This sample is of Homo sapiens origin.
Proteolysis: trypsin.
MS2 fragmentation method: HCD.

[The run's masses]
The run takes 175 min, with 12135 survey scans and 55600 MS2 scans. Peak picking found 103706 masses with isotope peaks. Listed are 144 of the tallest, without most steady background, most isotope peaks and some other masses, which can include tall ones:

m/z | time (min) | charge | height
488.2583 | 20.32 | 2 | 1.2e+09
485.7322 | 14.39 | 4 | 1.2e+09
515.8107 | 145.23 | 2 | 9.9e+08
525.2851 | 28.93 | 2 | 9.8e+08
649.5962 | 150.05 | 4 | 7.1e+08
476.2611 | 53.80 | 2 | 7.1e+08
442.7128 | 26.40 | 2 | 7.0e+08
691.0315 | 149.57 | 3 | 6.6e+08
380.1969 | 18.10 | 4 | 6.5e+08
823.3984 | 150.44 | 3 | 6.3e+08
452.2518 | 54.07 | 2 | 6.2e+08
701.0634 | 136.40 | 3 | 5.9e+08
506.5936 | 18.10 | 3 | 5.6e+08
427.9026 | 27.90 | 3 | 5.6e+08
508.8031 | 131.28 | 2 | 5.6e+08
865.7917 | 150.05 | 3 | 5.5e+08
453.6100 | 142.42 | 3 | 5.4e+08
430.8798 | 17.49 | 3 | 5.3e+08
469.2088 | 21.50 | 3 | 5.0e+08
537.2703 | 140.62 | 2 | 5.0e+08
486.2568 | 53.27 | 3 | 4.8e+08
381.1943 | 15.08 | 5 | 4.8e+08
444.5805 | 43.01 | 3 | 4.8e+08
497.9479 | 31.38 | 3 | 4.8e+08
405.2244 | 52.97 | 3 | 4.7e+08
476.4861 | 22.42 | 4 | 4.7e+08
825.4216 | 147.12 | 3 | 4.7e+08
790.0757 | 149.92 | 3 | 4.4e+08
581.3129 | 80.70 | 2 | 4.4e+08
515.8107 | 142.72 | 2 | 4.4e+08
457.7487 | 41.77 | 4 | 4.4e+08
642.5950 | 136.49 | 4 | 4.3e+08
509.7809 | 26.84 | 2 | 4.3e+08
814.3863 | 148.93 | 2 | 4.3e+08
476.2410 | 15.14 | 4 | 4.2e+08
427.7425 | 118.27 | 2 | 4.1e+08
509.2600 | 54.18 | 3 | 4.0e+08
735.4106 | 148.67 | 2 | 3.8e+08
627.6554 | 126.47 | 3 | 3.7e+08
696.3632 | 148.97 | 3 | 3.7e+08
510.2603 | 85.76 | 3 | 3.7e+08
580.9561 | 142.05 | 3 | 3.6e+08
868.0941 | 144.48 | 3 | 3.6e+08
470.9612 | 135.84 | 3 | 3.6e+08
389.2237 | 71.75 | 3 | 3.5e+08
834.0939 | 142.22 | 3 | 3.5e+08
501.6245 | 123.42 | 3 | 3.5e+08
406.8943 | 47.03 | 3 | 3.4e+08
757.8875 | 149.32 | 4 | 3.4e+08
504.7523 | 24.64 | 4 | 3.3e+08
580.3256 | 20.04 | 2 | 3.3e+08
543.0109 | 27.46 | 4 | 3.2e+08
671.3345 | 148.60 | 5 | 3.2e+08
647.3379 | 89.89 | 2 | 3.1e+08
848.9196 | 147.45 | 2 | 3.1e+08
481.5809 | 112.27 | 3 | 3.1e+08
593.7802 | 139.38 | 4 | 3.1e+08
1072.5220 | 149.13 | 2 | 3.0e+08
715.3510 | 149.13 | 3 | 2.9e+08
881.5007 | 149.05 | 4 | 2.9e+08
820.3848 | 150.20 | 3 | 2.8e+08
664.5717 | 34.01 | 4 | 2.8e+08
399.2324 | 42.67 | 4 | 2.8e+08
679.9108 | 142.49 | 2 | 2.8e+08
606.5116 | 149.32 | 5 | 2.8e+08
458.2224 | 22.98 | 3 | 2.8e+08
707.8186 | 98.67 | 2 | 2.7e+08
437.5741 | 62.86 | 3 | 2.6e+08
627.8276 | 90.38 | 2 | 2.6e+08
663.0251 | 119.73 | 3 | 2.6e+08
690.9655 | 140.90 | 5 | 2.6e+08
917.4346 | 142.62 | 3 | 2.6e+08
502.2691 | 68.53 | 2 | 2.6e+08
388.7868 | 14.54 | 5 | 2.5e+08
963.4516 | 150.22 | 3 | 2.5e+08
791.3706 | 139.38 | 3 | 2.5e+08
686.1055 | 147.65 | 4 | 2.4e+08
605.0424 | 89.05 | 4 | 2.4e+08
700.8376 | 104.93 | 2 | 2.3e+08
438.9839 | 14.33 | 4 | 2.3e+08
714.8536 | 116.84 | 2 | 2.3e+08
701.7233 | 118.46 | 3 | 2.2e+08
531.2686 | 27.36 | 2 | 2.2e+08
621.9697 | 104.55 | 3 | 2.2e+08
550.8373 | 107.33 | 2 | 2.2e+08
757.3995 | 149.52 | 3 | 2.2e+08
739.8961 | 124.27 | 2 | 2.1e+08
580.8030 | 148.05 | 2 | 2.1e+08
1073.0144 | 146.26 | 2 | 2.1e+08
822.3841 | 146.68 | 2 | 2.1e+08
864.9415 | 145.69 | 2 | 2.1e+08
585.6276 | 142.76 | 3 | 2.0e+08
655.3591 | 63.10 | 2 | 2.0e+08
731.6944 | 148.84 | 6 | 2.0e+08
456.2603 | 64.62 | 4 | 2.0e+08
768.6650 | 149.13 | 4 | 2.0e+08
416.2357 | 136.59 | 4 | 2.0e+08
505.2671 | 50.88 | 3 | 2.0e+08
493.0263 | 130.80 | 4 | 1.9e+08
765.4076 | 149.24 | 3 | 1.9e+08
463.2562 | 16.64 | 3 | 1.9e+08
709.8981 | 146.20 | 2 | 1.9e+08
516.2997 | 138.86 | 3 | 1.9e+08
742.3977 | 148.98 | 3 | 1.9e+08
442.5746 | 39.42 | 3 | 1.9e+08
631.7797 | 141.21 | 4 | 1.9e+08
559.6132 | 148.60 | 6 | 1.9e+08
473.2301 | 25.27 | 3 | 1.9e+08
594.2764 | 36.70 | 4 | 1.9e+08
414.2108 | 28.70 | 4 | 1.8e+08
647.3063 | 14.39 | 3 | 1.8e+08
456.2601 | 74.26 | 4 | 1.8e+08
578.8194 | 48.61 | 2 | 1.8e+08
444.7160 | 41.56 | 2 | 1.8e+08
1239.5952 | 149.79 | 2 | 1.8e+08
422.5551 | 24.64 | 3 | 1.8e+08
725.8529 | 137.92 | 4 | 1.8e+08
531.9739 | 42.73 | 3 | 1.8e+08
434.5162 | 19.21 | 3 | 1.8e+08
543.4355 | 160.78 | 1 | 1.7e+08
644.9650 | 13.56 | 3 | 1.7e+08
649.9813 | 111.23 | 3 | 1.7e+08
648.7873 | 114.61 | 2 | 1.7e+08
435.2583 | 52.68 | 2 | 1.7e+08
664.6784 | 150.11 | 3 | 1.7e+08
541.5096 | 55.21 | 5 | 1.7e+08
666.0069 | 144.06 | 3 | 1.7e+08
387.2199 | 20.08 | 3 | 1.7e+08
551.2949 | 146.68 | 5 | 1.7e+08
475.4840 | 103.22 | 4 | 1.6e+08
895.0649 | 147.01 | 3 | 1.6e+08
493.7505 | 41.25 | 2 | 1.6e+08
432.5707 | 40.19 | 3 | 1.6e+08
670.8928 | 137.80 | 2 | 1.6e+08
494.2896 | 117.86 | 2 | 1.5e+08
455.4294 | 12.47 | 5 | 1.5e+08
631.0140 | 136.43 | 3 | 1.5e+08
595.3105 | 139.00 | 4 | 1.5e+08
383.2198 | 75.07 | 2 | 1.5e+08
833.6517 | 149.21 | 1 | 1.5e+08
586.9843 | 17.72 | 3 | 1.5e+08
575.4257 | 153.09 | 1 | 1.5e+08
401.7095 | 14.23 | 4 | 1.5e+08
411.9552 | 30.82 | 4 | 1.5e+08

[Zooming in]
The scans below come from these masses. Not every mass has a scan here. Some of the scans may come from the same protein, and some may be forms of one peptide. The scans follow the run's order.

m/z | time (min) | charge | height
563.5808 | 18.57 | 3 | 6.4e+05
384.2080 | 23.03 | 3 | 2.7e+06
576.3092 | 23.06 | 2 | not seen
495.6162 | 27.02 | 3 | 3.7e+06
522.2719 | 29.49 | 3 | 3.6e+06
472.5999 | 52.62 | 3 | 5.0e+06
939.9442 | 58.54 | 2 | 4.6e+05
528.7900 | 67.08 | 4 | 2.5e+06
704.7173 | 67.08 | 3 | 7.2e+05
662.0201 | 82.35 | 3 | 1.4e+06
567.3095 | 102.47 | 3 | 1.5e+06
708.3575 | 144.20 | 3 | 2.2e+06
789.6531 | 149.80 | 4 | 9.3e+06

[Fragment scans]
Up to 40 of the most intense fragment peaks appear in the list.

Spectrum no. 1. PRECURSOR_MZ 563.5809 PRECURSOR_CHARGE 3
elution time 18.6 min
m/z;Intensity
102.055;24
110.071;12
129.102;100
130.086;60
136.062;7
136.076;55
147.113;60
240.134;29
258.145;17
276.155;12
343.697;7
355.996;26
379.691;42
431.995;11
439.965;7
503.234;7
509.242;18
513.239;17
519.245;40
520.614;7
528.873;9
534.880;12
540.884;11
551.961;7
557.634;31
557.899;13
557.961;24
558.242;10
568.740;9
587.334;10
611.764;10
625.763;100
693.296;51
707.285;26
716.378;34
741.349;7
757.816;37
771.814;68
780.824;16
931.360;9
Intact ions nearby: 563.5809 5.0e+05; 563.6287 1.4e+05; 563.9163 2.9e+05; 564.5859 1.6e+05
Assigned peaks: [(102.055, "imm E"), (129.102, "y1-H2O"), (130.086, "y1-NH3"), (136.076, "imm Y"), (147.113, "y1"), (258.145, "y2-H2O"), (276.155, "y2"), (379.691, "b6 2+"), (557.899, "precursor-NH3 3+"), (568.740, "b9 2+"), (625.763, "b10 2+"), (707.285, "b11 2+"), (741.349, "b6-NH3"), (771.814, "b12 2+"), (931.360, "y7")]
Candidates:
- LGRRC[Carbamidomethyl]DMC[Carbamidomethyl]SNYEK [strong, 90%]

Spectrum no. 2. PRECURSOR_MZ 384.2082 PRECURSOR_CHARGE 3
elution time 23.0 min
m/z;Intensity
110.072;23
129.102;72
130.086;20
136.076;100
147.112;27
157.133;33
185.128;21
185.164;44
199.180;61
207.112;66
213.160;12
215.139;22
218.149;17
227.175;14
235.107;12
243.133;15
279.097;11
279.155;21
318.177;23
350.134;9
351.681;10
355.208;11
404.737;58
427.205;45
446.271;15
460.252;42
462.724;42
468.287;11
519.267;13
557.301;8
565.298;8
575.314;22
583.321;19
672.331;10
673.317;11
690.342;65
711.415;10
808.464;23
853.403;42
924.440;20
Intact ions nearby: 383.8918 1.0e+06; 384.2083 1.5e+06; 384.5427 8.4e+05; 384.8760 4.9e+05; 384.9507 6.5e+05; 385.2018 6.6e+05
Assigned peaks: [(129.102, "y1-H2O"), (130.086, "y1-NH3"), (136.076, "imm Y"), (147.112, "y1"), (157.133, "int. LA-CO"), (185.128, "int. LA"), (199.180, "a2"), (207.112, "int. AY-CO"), (227.175, "b2"), (235.107, "int. AY"), (279.097, "int. YD"), (279.155, "y5-H2O 2+"), (318.177, "y3"), (350.134, "int. AYD"), (427.205, "y7 2+"), (446.271, "y4"), (462.724, "y8 2+"), (519.267, "y9 2+"), (557.301, "y5-H2O"), (575.314, "y5"), (672.331, "y6-H2O"), (673.317, "y6-NH3"), (690.342, "y6"), (853.403, "y7"), (924.440, "y8")]
Candidates:
- ILAYDEKGNK [very strong, 99%]

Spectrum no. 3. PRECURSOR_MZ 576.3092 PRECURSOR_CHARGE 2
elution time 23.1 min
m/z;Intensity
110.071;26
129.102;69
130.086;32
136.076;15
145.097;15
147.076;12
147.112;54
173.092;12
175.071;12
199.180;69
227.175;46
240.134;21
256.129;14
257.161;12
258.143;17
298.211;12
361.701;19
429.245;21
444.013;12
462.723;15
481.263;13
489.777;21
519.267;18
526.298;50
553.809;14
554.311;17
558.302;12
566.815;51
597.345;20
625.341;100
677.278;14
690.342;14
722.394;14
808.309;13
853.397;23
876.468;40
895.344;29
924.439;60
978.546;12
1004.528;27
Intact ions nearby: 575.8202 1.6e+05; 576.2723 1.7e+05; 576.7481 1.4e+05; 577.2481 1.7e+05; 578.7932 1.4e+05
Assigned peaks: [(129.102, "y1-H2O"), (130.086, "y1-NH3"), (136.076, "imm Y"), (147.112, "y1"), (199.180, "a2"), (227.175, "b2"), (298.211, "b3"), (429.245, "y4-NH3"), (462.723, "y8 2+"), (519.267, "y9 2+"), (690.342, "y6"), (853.397, "y7"), (924.439, "y8")]
Candidates:
- ILAYDEKGNK at M+1 [very strong, 99%]

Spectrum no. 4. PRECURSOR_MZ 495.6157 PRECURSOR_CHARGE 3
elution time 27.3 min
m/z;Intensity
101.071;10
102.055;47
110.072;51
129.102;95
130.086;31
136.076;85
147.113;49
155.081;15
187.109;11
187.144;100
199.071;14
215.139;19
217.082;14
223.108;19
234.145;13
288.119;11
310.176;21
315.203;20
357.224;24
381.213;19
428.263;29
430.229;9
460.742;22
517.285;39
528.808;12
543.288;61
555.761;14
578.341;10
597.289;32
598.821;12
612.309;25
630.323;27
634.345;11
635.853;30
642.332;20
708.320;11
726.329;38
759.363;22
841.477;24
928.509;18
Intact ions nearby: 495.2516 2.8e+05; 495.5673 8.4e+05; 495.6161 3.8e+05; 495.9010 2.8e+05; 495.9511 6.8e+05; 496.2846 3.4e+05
Assigned peaks: [(102.055, "imm E"), (129.102, "y1-H2O"), (130.086, "y1-NH3"), (147.113, "y1"), (187.144, "a2"), (215.139, "b2"), (315.203, "y3"), (430.229, "int. DVKS"), (528.808, "y10 2+"), (578.341, "y11 2+"), (634.345, "b12 2+"), (635.853, "y12 2+"), (841.477, "y8"), (928.509, "y9")]
Candidates:
- TLDVKSPEAKTPAK [very strong, 99%]
Probably mixed in: RSIADSEESEAYK/3 at m/z 495.57, with y2 310.176, b3 357.224, y3 381.213, b4 428.263, b5 543.288, y5 597.289, b6 630.323, y6 726.329, b7 759.363

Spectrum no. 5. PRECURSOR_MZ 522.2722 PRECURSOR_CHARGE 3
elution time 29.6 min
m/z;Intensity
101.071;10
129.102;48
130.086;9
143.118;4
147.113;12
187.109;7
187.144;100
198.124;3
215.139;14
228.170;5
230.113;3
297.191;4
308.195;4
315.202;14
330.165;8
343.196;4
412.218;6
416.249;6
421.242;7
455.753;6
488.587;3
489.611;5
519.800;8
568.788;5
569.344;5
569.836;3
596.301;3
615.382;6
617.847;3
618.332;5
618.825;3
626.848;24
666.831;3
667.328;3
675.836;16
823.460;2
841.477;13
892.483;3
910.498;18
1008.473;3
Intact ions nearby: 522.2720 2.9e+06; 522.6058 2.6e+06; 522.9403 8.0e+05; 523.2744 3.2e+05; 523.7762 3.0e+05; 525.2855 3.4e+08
Compared with scan 4, the neutral mass is about 79.97 Da heavier. Recurring here: that scan's b2, y1, y3 and y8. Moved by the same mass, divided by the ion's charge: scan 4's y9 to 1008.473, y10 2+ to 568.788, y12 2+ to 675.836.
Assigned peaks: [(129.102, "y1-H2O"), (130.086, "y1-NH3"), (147.113, "y1"), (187.144, "a2"), (215.139, "b2"), (228.170, "int. VK"), (297.191, "y3-H2O"), (308.195, "y6 2+"), (315.202, "y3"), (330.165, "b3"), (343.196, "int. DVK"), (416.249, "y4"), (421.242, "y8 2+"), (455.753, "y9-H3PO4 2+"), (488.587, "y13 3+"), (489.611, "precursor-H3PO4 3+"), (519.800, "y10-H3PO4 2+"), (568.788, "y10 2+"), (615.382, "y6"), (626.848, "y12-H3PO4 2+"), (666.831, "y12-H2O 2+"), (667.328, "y12-NH3 2+"), (675.836, "y12 2+"), (823.460, "y8-H2O"), (841.477, "y8"), (910.498, "y9-H3PO4"), (1008.473, "y9")]
Candidates:
- TLDVKS[Phospho]PEAKTPAK [very strong, 99%]

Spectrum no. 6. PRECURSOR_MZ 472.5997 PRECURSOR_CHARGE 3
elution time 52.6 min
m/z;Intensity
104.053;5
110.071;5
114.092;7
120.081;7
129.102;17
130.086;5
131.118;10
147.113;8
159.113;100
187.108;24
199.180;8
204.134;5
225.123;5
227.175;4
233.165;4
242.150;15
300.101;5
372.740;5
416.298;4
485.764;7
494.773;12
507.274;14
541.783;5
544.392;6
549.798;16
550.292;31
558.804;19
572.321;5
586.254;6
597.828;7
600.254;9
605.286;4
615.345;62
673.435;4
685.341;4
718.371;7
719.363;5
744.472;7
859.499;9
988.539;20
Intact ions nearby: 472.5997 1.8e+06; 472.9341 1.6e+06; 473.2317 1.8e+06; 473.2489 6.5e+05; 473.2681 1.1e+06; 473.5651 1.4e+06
Assigned peaks: [(129.102, "y1-H2O"), (130.086, "y1-NH3"), (147.113, "y1"), (159.113, "a2"), (187.108, "b2"), (242.150, "int. LQ"), (372.740, "y6 2+"), (416.298, "y3"), (485.764, "y8-H2O 2+"), (494.773, "y8 2+"), (544.392, "y4"), (549.798, "y9-H2O 2+"), (550.292, "y9-NH3 2+"), (558.804, "y9 2+"), (615.345, "y10 2+"), (673.435, "y5"), (744.472, "y6"), (859.499, "y7"), (988.539, "y8")]
Candidates:
- SVLQEDAEKLRK [very strong, 99%]

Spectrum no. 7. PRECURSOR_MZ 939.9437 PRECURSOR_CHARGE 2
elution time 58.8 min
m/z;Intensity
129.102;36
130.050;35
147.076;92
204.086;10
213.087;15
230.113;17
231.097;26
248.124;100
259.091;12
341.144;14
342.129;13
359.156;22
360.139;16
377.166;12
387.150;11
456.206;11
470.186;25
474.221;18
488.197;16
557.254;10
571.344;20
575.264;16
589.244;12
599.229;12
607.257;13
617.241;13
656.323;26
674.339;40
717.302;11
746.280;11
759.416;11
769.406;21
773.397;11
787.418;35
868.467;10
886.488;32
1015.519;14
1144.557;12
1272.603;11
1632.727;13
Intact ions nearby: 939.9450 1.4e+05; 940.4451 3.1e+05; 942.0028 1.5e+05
Assigned peaks: [(130.050, "y1-NH3"), (147.076, "y1"), (230.113, "y2-H2O"), (231.097, "y2-NH3"), (248.124, "y2"), (259.091, "int. EE"), (359.156, "y3-H2O"), (360.139, "y3-NH3"), (377.166, "y3"), (387.150, "int. EEQ"), (456.206, "b4-H2O"), (474.221, "b4"), (488.197, "y4-H2O"), (557.254, "b5-H2O"), (575.264, "b5"), (589.244, "y5-H2O"), (607.257, "y5"), (656.323, "b6-H2O"), (674.339, "b6"), (717.302, "y6-H2O"), (769.406, "b7-H2O"), (787.418, "b7"), (886.488, "b8")]
Candidates:
- SEKETVIVEEQTEETQ [very strong, 99%]

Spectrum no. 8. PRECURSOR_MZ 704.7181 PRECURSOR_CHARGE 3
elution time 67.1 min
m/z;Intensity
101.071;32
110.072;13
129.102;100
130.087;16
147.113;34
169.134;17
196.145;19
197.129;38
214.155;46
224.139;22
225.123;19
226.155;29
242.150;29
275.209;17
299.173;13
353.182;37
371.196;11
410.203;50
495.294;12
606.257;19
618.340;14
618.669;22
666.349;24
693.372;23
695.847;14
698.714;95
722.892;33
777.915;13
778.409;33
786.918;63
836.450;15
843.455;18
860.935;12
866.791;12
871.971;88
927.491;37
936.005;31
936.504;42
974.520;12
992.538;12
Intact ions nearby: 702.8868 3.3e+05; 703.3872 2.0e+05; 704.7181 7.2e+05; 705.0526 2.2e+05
Assigned peaks: [(101.071, "a1"), (129.102, "y1-H2O"), (130.087, "y1-NH3"), (147.113, "y1"), (214.155, "a2"), (224.139, "b2-H2O"), (225.123, "b2-NH3"), (242.150, "b2"), (275.209, "y2"), (299.173, "int. LQG"), (353.182, "b3-NH3"), (410.203, "b4-NH3"), (666.349, "y11 2+"), (698.714, "precursor-H2O 3+"), (722.892, "y12 2+"), (777.915, "y13-H2O 2+"), (778.409, "y13-NH3 2+"), (786.918, "y13 2+"), (843.455, "y14 2+"), (860.935, "b15-H2O 2+"), (871.971, "y15 2+"), (927.491, "y16-NH3 2+"), (936.005, "y16 2+"), (936.504, "y16 2+ 13C"), (974.520, "b17-H2O 2+"), (992.538, "y17 2+")]
Candidates:
- QLQGIQIQEAETRDQVKK [very strong, 99%]

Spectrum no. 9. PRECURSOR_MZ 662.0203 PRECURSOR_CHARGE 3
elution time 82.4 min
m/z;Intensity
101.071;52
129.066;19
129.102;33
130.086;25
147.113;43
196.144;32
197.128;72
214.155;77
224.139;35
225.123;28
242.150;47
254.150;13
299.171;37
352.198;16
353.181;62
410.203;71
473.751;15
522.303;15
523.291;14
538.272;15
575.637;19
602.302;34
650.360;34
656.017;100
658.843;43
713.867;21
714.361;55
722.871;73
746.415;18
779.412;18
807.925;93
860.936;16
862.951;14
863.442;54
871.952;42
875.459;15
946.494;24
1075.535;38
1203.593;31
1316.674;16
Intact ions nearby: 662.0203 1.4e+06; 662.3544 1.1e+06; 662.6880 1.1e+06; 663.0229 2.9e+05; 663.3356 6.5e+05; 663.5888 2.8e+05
Compared with scan 8, the neutral mass is about 128.09 Da lighter. The peaks in common include scan 8's b2 and y1. Shifted by that mass, divided by the ion's charge: that scan's y11 2+ to 602.302 (y10 2+ here), y12 2+ to 658.843 (y11 2+ here), y13 2+ to 722.871 (y12 2+ here), y14 2+ to 779.412 (y13 2+ here), y15 2+ to 807.925 (y14 2+ here).
Assigned peaks: [(101.071, "a1"), (129.102, "y1-H2O"), (130.086, "y1-NH3"), (147.113, "y1"), (214.155, "a2"), (224.139, "b2-H2O"), (225.123, "b2-NH3"), (242.150, "b2"), (299.171, "int. LQG"), (352.198, "b3-H2O"), (353.181, "b3-NH3"), (410.203, "b4-NH3"), (473.751, "y8 2+"), (522.303, "b5-H2O"), (523.291, "b5-NH3"), (538.272, "y9 2+"), (602.302, "y10 2+"), (650.360, "b6-H2O"), (656.017, "precursor-H2O 3+"), (658.843, "y11 2+"), (713.867, "y12-H2O 2+"), (714.361, "y12-NH3 2+"), (722.871, "y12 2+"), (746.415, "y6"), (779.412, "y13 2+"), (807.925, "y14 2+"), (860.936, "b15-H2O 2+"), (862.951, "y15-H2O 2+"), (863.442, "y15-NH3 2+"), (871.952, "y15 2+"), (875.459, "y7"), (946.494, "y8"), (1075.535, "y9"), (1203.593, "y10"), (1316.674, "y11")]
Candidates:
- QLQGIQIQEAETRDQVK [very strong, 99%]

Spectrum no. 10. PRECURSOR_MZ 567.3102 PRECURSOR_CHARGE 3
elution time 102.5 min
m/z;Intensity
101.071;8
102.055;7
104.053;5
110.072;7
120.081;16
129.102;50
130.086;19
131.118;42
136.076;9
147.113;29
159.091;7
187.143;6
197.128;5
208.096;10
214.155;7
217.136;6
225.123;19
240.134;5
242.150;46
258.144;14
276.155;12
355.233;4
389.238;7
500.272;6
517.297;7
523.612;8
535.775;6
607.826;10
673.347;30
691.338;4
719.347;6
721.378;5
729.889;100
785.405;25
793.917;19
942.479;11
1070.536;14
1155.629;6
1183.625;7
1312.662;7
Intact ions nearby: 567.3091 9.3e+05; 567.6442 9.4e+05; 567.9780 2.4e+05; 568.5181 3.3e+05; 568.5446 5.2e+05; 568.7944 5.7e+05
Assigned peaks: [(101.071, "imm Q"), (102.055, "imm E"), (104.053, "imm M"), (129.102, "y1-H2O"), (130.086, "y1-NH3"), (147.113, "y1"), (214.155, "a2"), (225.123, "b2-NH3"), (242.150, "b2"), (258.144, "y2-H2O"), (276.155, "y2"), (355.233, "b3"), (389.238, "y3"), (500.272, "y4-NH3"), (517.297, "y4"), (607.826, "y10 2+"), (673.347, "y11 2+"), (721.378, "y12-NH3 2+"), (729.889, "y12 2+"), (785.405, "y13-NH3 2+"), (793.917, "y13 2+"), (1155.629, "a10"), (1183.625, "b10")]
Candidates:
- LQLMLRQANDQLEK [very strong, 99%]

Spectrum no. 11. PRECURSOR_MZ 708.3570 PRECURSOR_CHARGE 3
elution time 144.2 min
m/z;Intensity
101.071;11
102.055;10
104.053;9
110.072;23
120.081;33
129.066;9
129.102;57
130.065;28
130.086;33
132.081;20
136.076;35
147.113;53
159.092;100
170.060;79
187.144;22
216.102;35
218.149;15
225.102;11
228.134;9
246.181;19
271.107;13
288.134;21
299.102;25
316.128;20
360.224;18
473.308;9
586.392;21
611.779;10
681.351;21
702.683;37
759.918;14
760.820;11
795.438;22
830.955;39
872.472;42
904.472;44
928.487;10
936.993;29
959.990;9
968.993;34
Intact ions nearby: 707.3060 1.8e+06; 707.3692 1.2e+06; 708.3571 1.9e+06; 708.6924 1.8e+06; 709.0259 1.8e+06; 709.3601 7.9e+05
Assigned peaks: [(101.071, "imm Q"), (102.055, "imm E"), (104.053, "imm M"), (129.102, "y1-H2O"), (130.086, "y1-NH3"), (136.076, "imm Y"), (147.113, "y1"), (159.092, "imm W"), (228.134, "int. LN"), (246.181, "y2"), (288.134, "a2"), (316.128, "b2"), (360.224, "y3"), (473.308, "y4"), (586.392, "y5"), (702.683, "precursor-NH3 3+"), (759.918, "y12 2+"), (760.820, "b12-NH3 2+"), (795.438, "y13 2+"), (830.955, "y14 2+"), (872.472, "y15-CH4SO 2+"), (904.472, "y15 2+"), (936.993, "y16-CH4SO 2+"), (959.990, "y16-H2O 2+"), (968.993, "y16 2+")]
Candidates:
- WEM[Oxidation]AAQLREYQDLLNVK [very strong, 99%]

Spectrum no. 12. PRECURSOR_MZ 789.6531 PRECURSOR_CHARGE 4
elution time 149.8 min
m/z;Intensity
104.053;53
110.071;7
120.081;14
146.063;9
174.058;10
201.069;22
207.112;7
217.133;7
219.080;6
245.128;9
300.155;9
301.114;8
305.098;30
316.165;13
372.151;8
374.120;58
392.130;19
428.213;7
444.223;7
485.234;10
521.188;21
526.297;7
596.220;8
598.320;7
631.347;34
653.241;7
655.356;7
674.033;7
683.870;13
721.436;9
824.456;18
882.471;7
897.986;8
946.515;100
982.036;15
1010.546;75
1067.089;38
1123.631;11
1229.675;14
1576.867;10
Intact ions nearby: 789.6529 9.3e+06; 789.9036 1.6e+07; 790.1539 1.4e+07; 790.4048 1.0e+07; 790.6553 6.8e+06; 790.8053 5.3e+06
Assigned peaks: [(104.053, "imm M"), (110.071, "imm H"), (120.081, "imm F"), (146.063, "a1"), (174.058, "b1"), (201.069, "int. MS-H2O"), (217.133, "int. PF-CO"), (219.080, "int. MS"), (245.128, "int. PF"), (300.155, "int. DAL"), (301.114, "int. GGAD"), (305.098, "b2"), (316.165, "int. APF"), (374.120, "b3-H2O"), (392.130, "b3"), (521.188, "b4-H2O"), (526.297, "y15 3+"), (596.220, "b5"), (631.347, "y18 3+"), (653.241, "b6"), (674.033, "y20 3+"), (683.870, "y13 2+"), (721.436, "y6"), (824.456, "y16 2+"), (897.986, "y17 2+"), (946.515, "y18 2+"), (982.036, "y19 2+"), (1010.546, "y20 2+"), (1067.089, "y21 2+"), (1123.631, "y22 2+"), (1229.675, "y12"), (1576.867, "y15")]
Candidates:
- [Acetyl]-MMSFGGADALLGAPFAPLHGGGSLHYALARK [very strong, 99%]

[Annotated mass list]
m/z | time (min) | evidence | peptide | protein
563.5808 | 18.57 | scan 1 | LGRRC[Carbamidomethyl]DMC[Carbamidomethyl]SNYEK | RABEP1
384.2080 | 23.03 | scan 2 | ILAYDEKGNK | DPP6
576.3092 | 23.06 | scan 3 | ILAYDEKGNK at M+1 | DPP6
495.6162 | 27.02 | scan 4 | TLDVKSPEAKTPAK | NEFH
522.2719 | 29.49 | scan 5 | TLDVKS[Phospho]PEAKTPAK | NEFH
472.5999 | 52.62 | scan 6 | SVLQEDAEKLRK | RABEP1
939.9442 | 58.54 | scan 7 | SEKETVIVEEQTEETQ | NEFH
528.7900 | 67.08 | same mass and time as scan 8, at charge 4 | QLQGIQIQEAETRDQVKK | RABEP1
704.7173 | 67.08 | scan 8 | QLQGIQIQEAETRDQVKK | RABEP1
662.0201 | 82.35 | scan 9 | QLQGIQIQEAETRDQVK | RABEP1
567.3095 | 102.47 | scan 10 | LQLMLRQANDQLEK | RABEP1
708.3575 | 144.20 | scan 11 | WEM[Oxidation]AAQLREYQDLLNVK | NEFH
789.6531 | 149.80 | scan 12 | [Acetyl]-MMSFGGADALLGAPFAPLHGGGSLHYALARK | NEFH

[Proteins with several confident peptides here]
- Scans 1, 6, 8, 9 and 10: 5 peptides of Rab GTPase-binding effector protein 1 (RABEP1, Q15276). These scans cover residues 246-257 and 529-573 of its 862 residues.
- Scans 4, 5, 7, 11 and 12: 4 peptides of Neurofilament heavy polypeptide (NEFH, P12036). These scans cover residues 1-31, 376-392, 450-465 and 758-771 of its 1020 residues.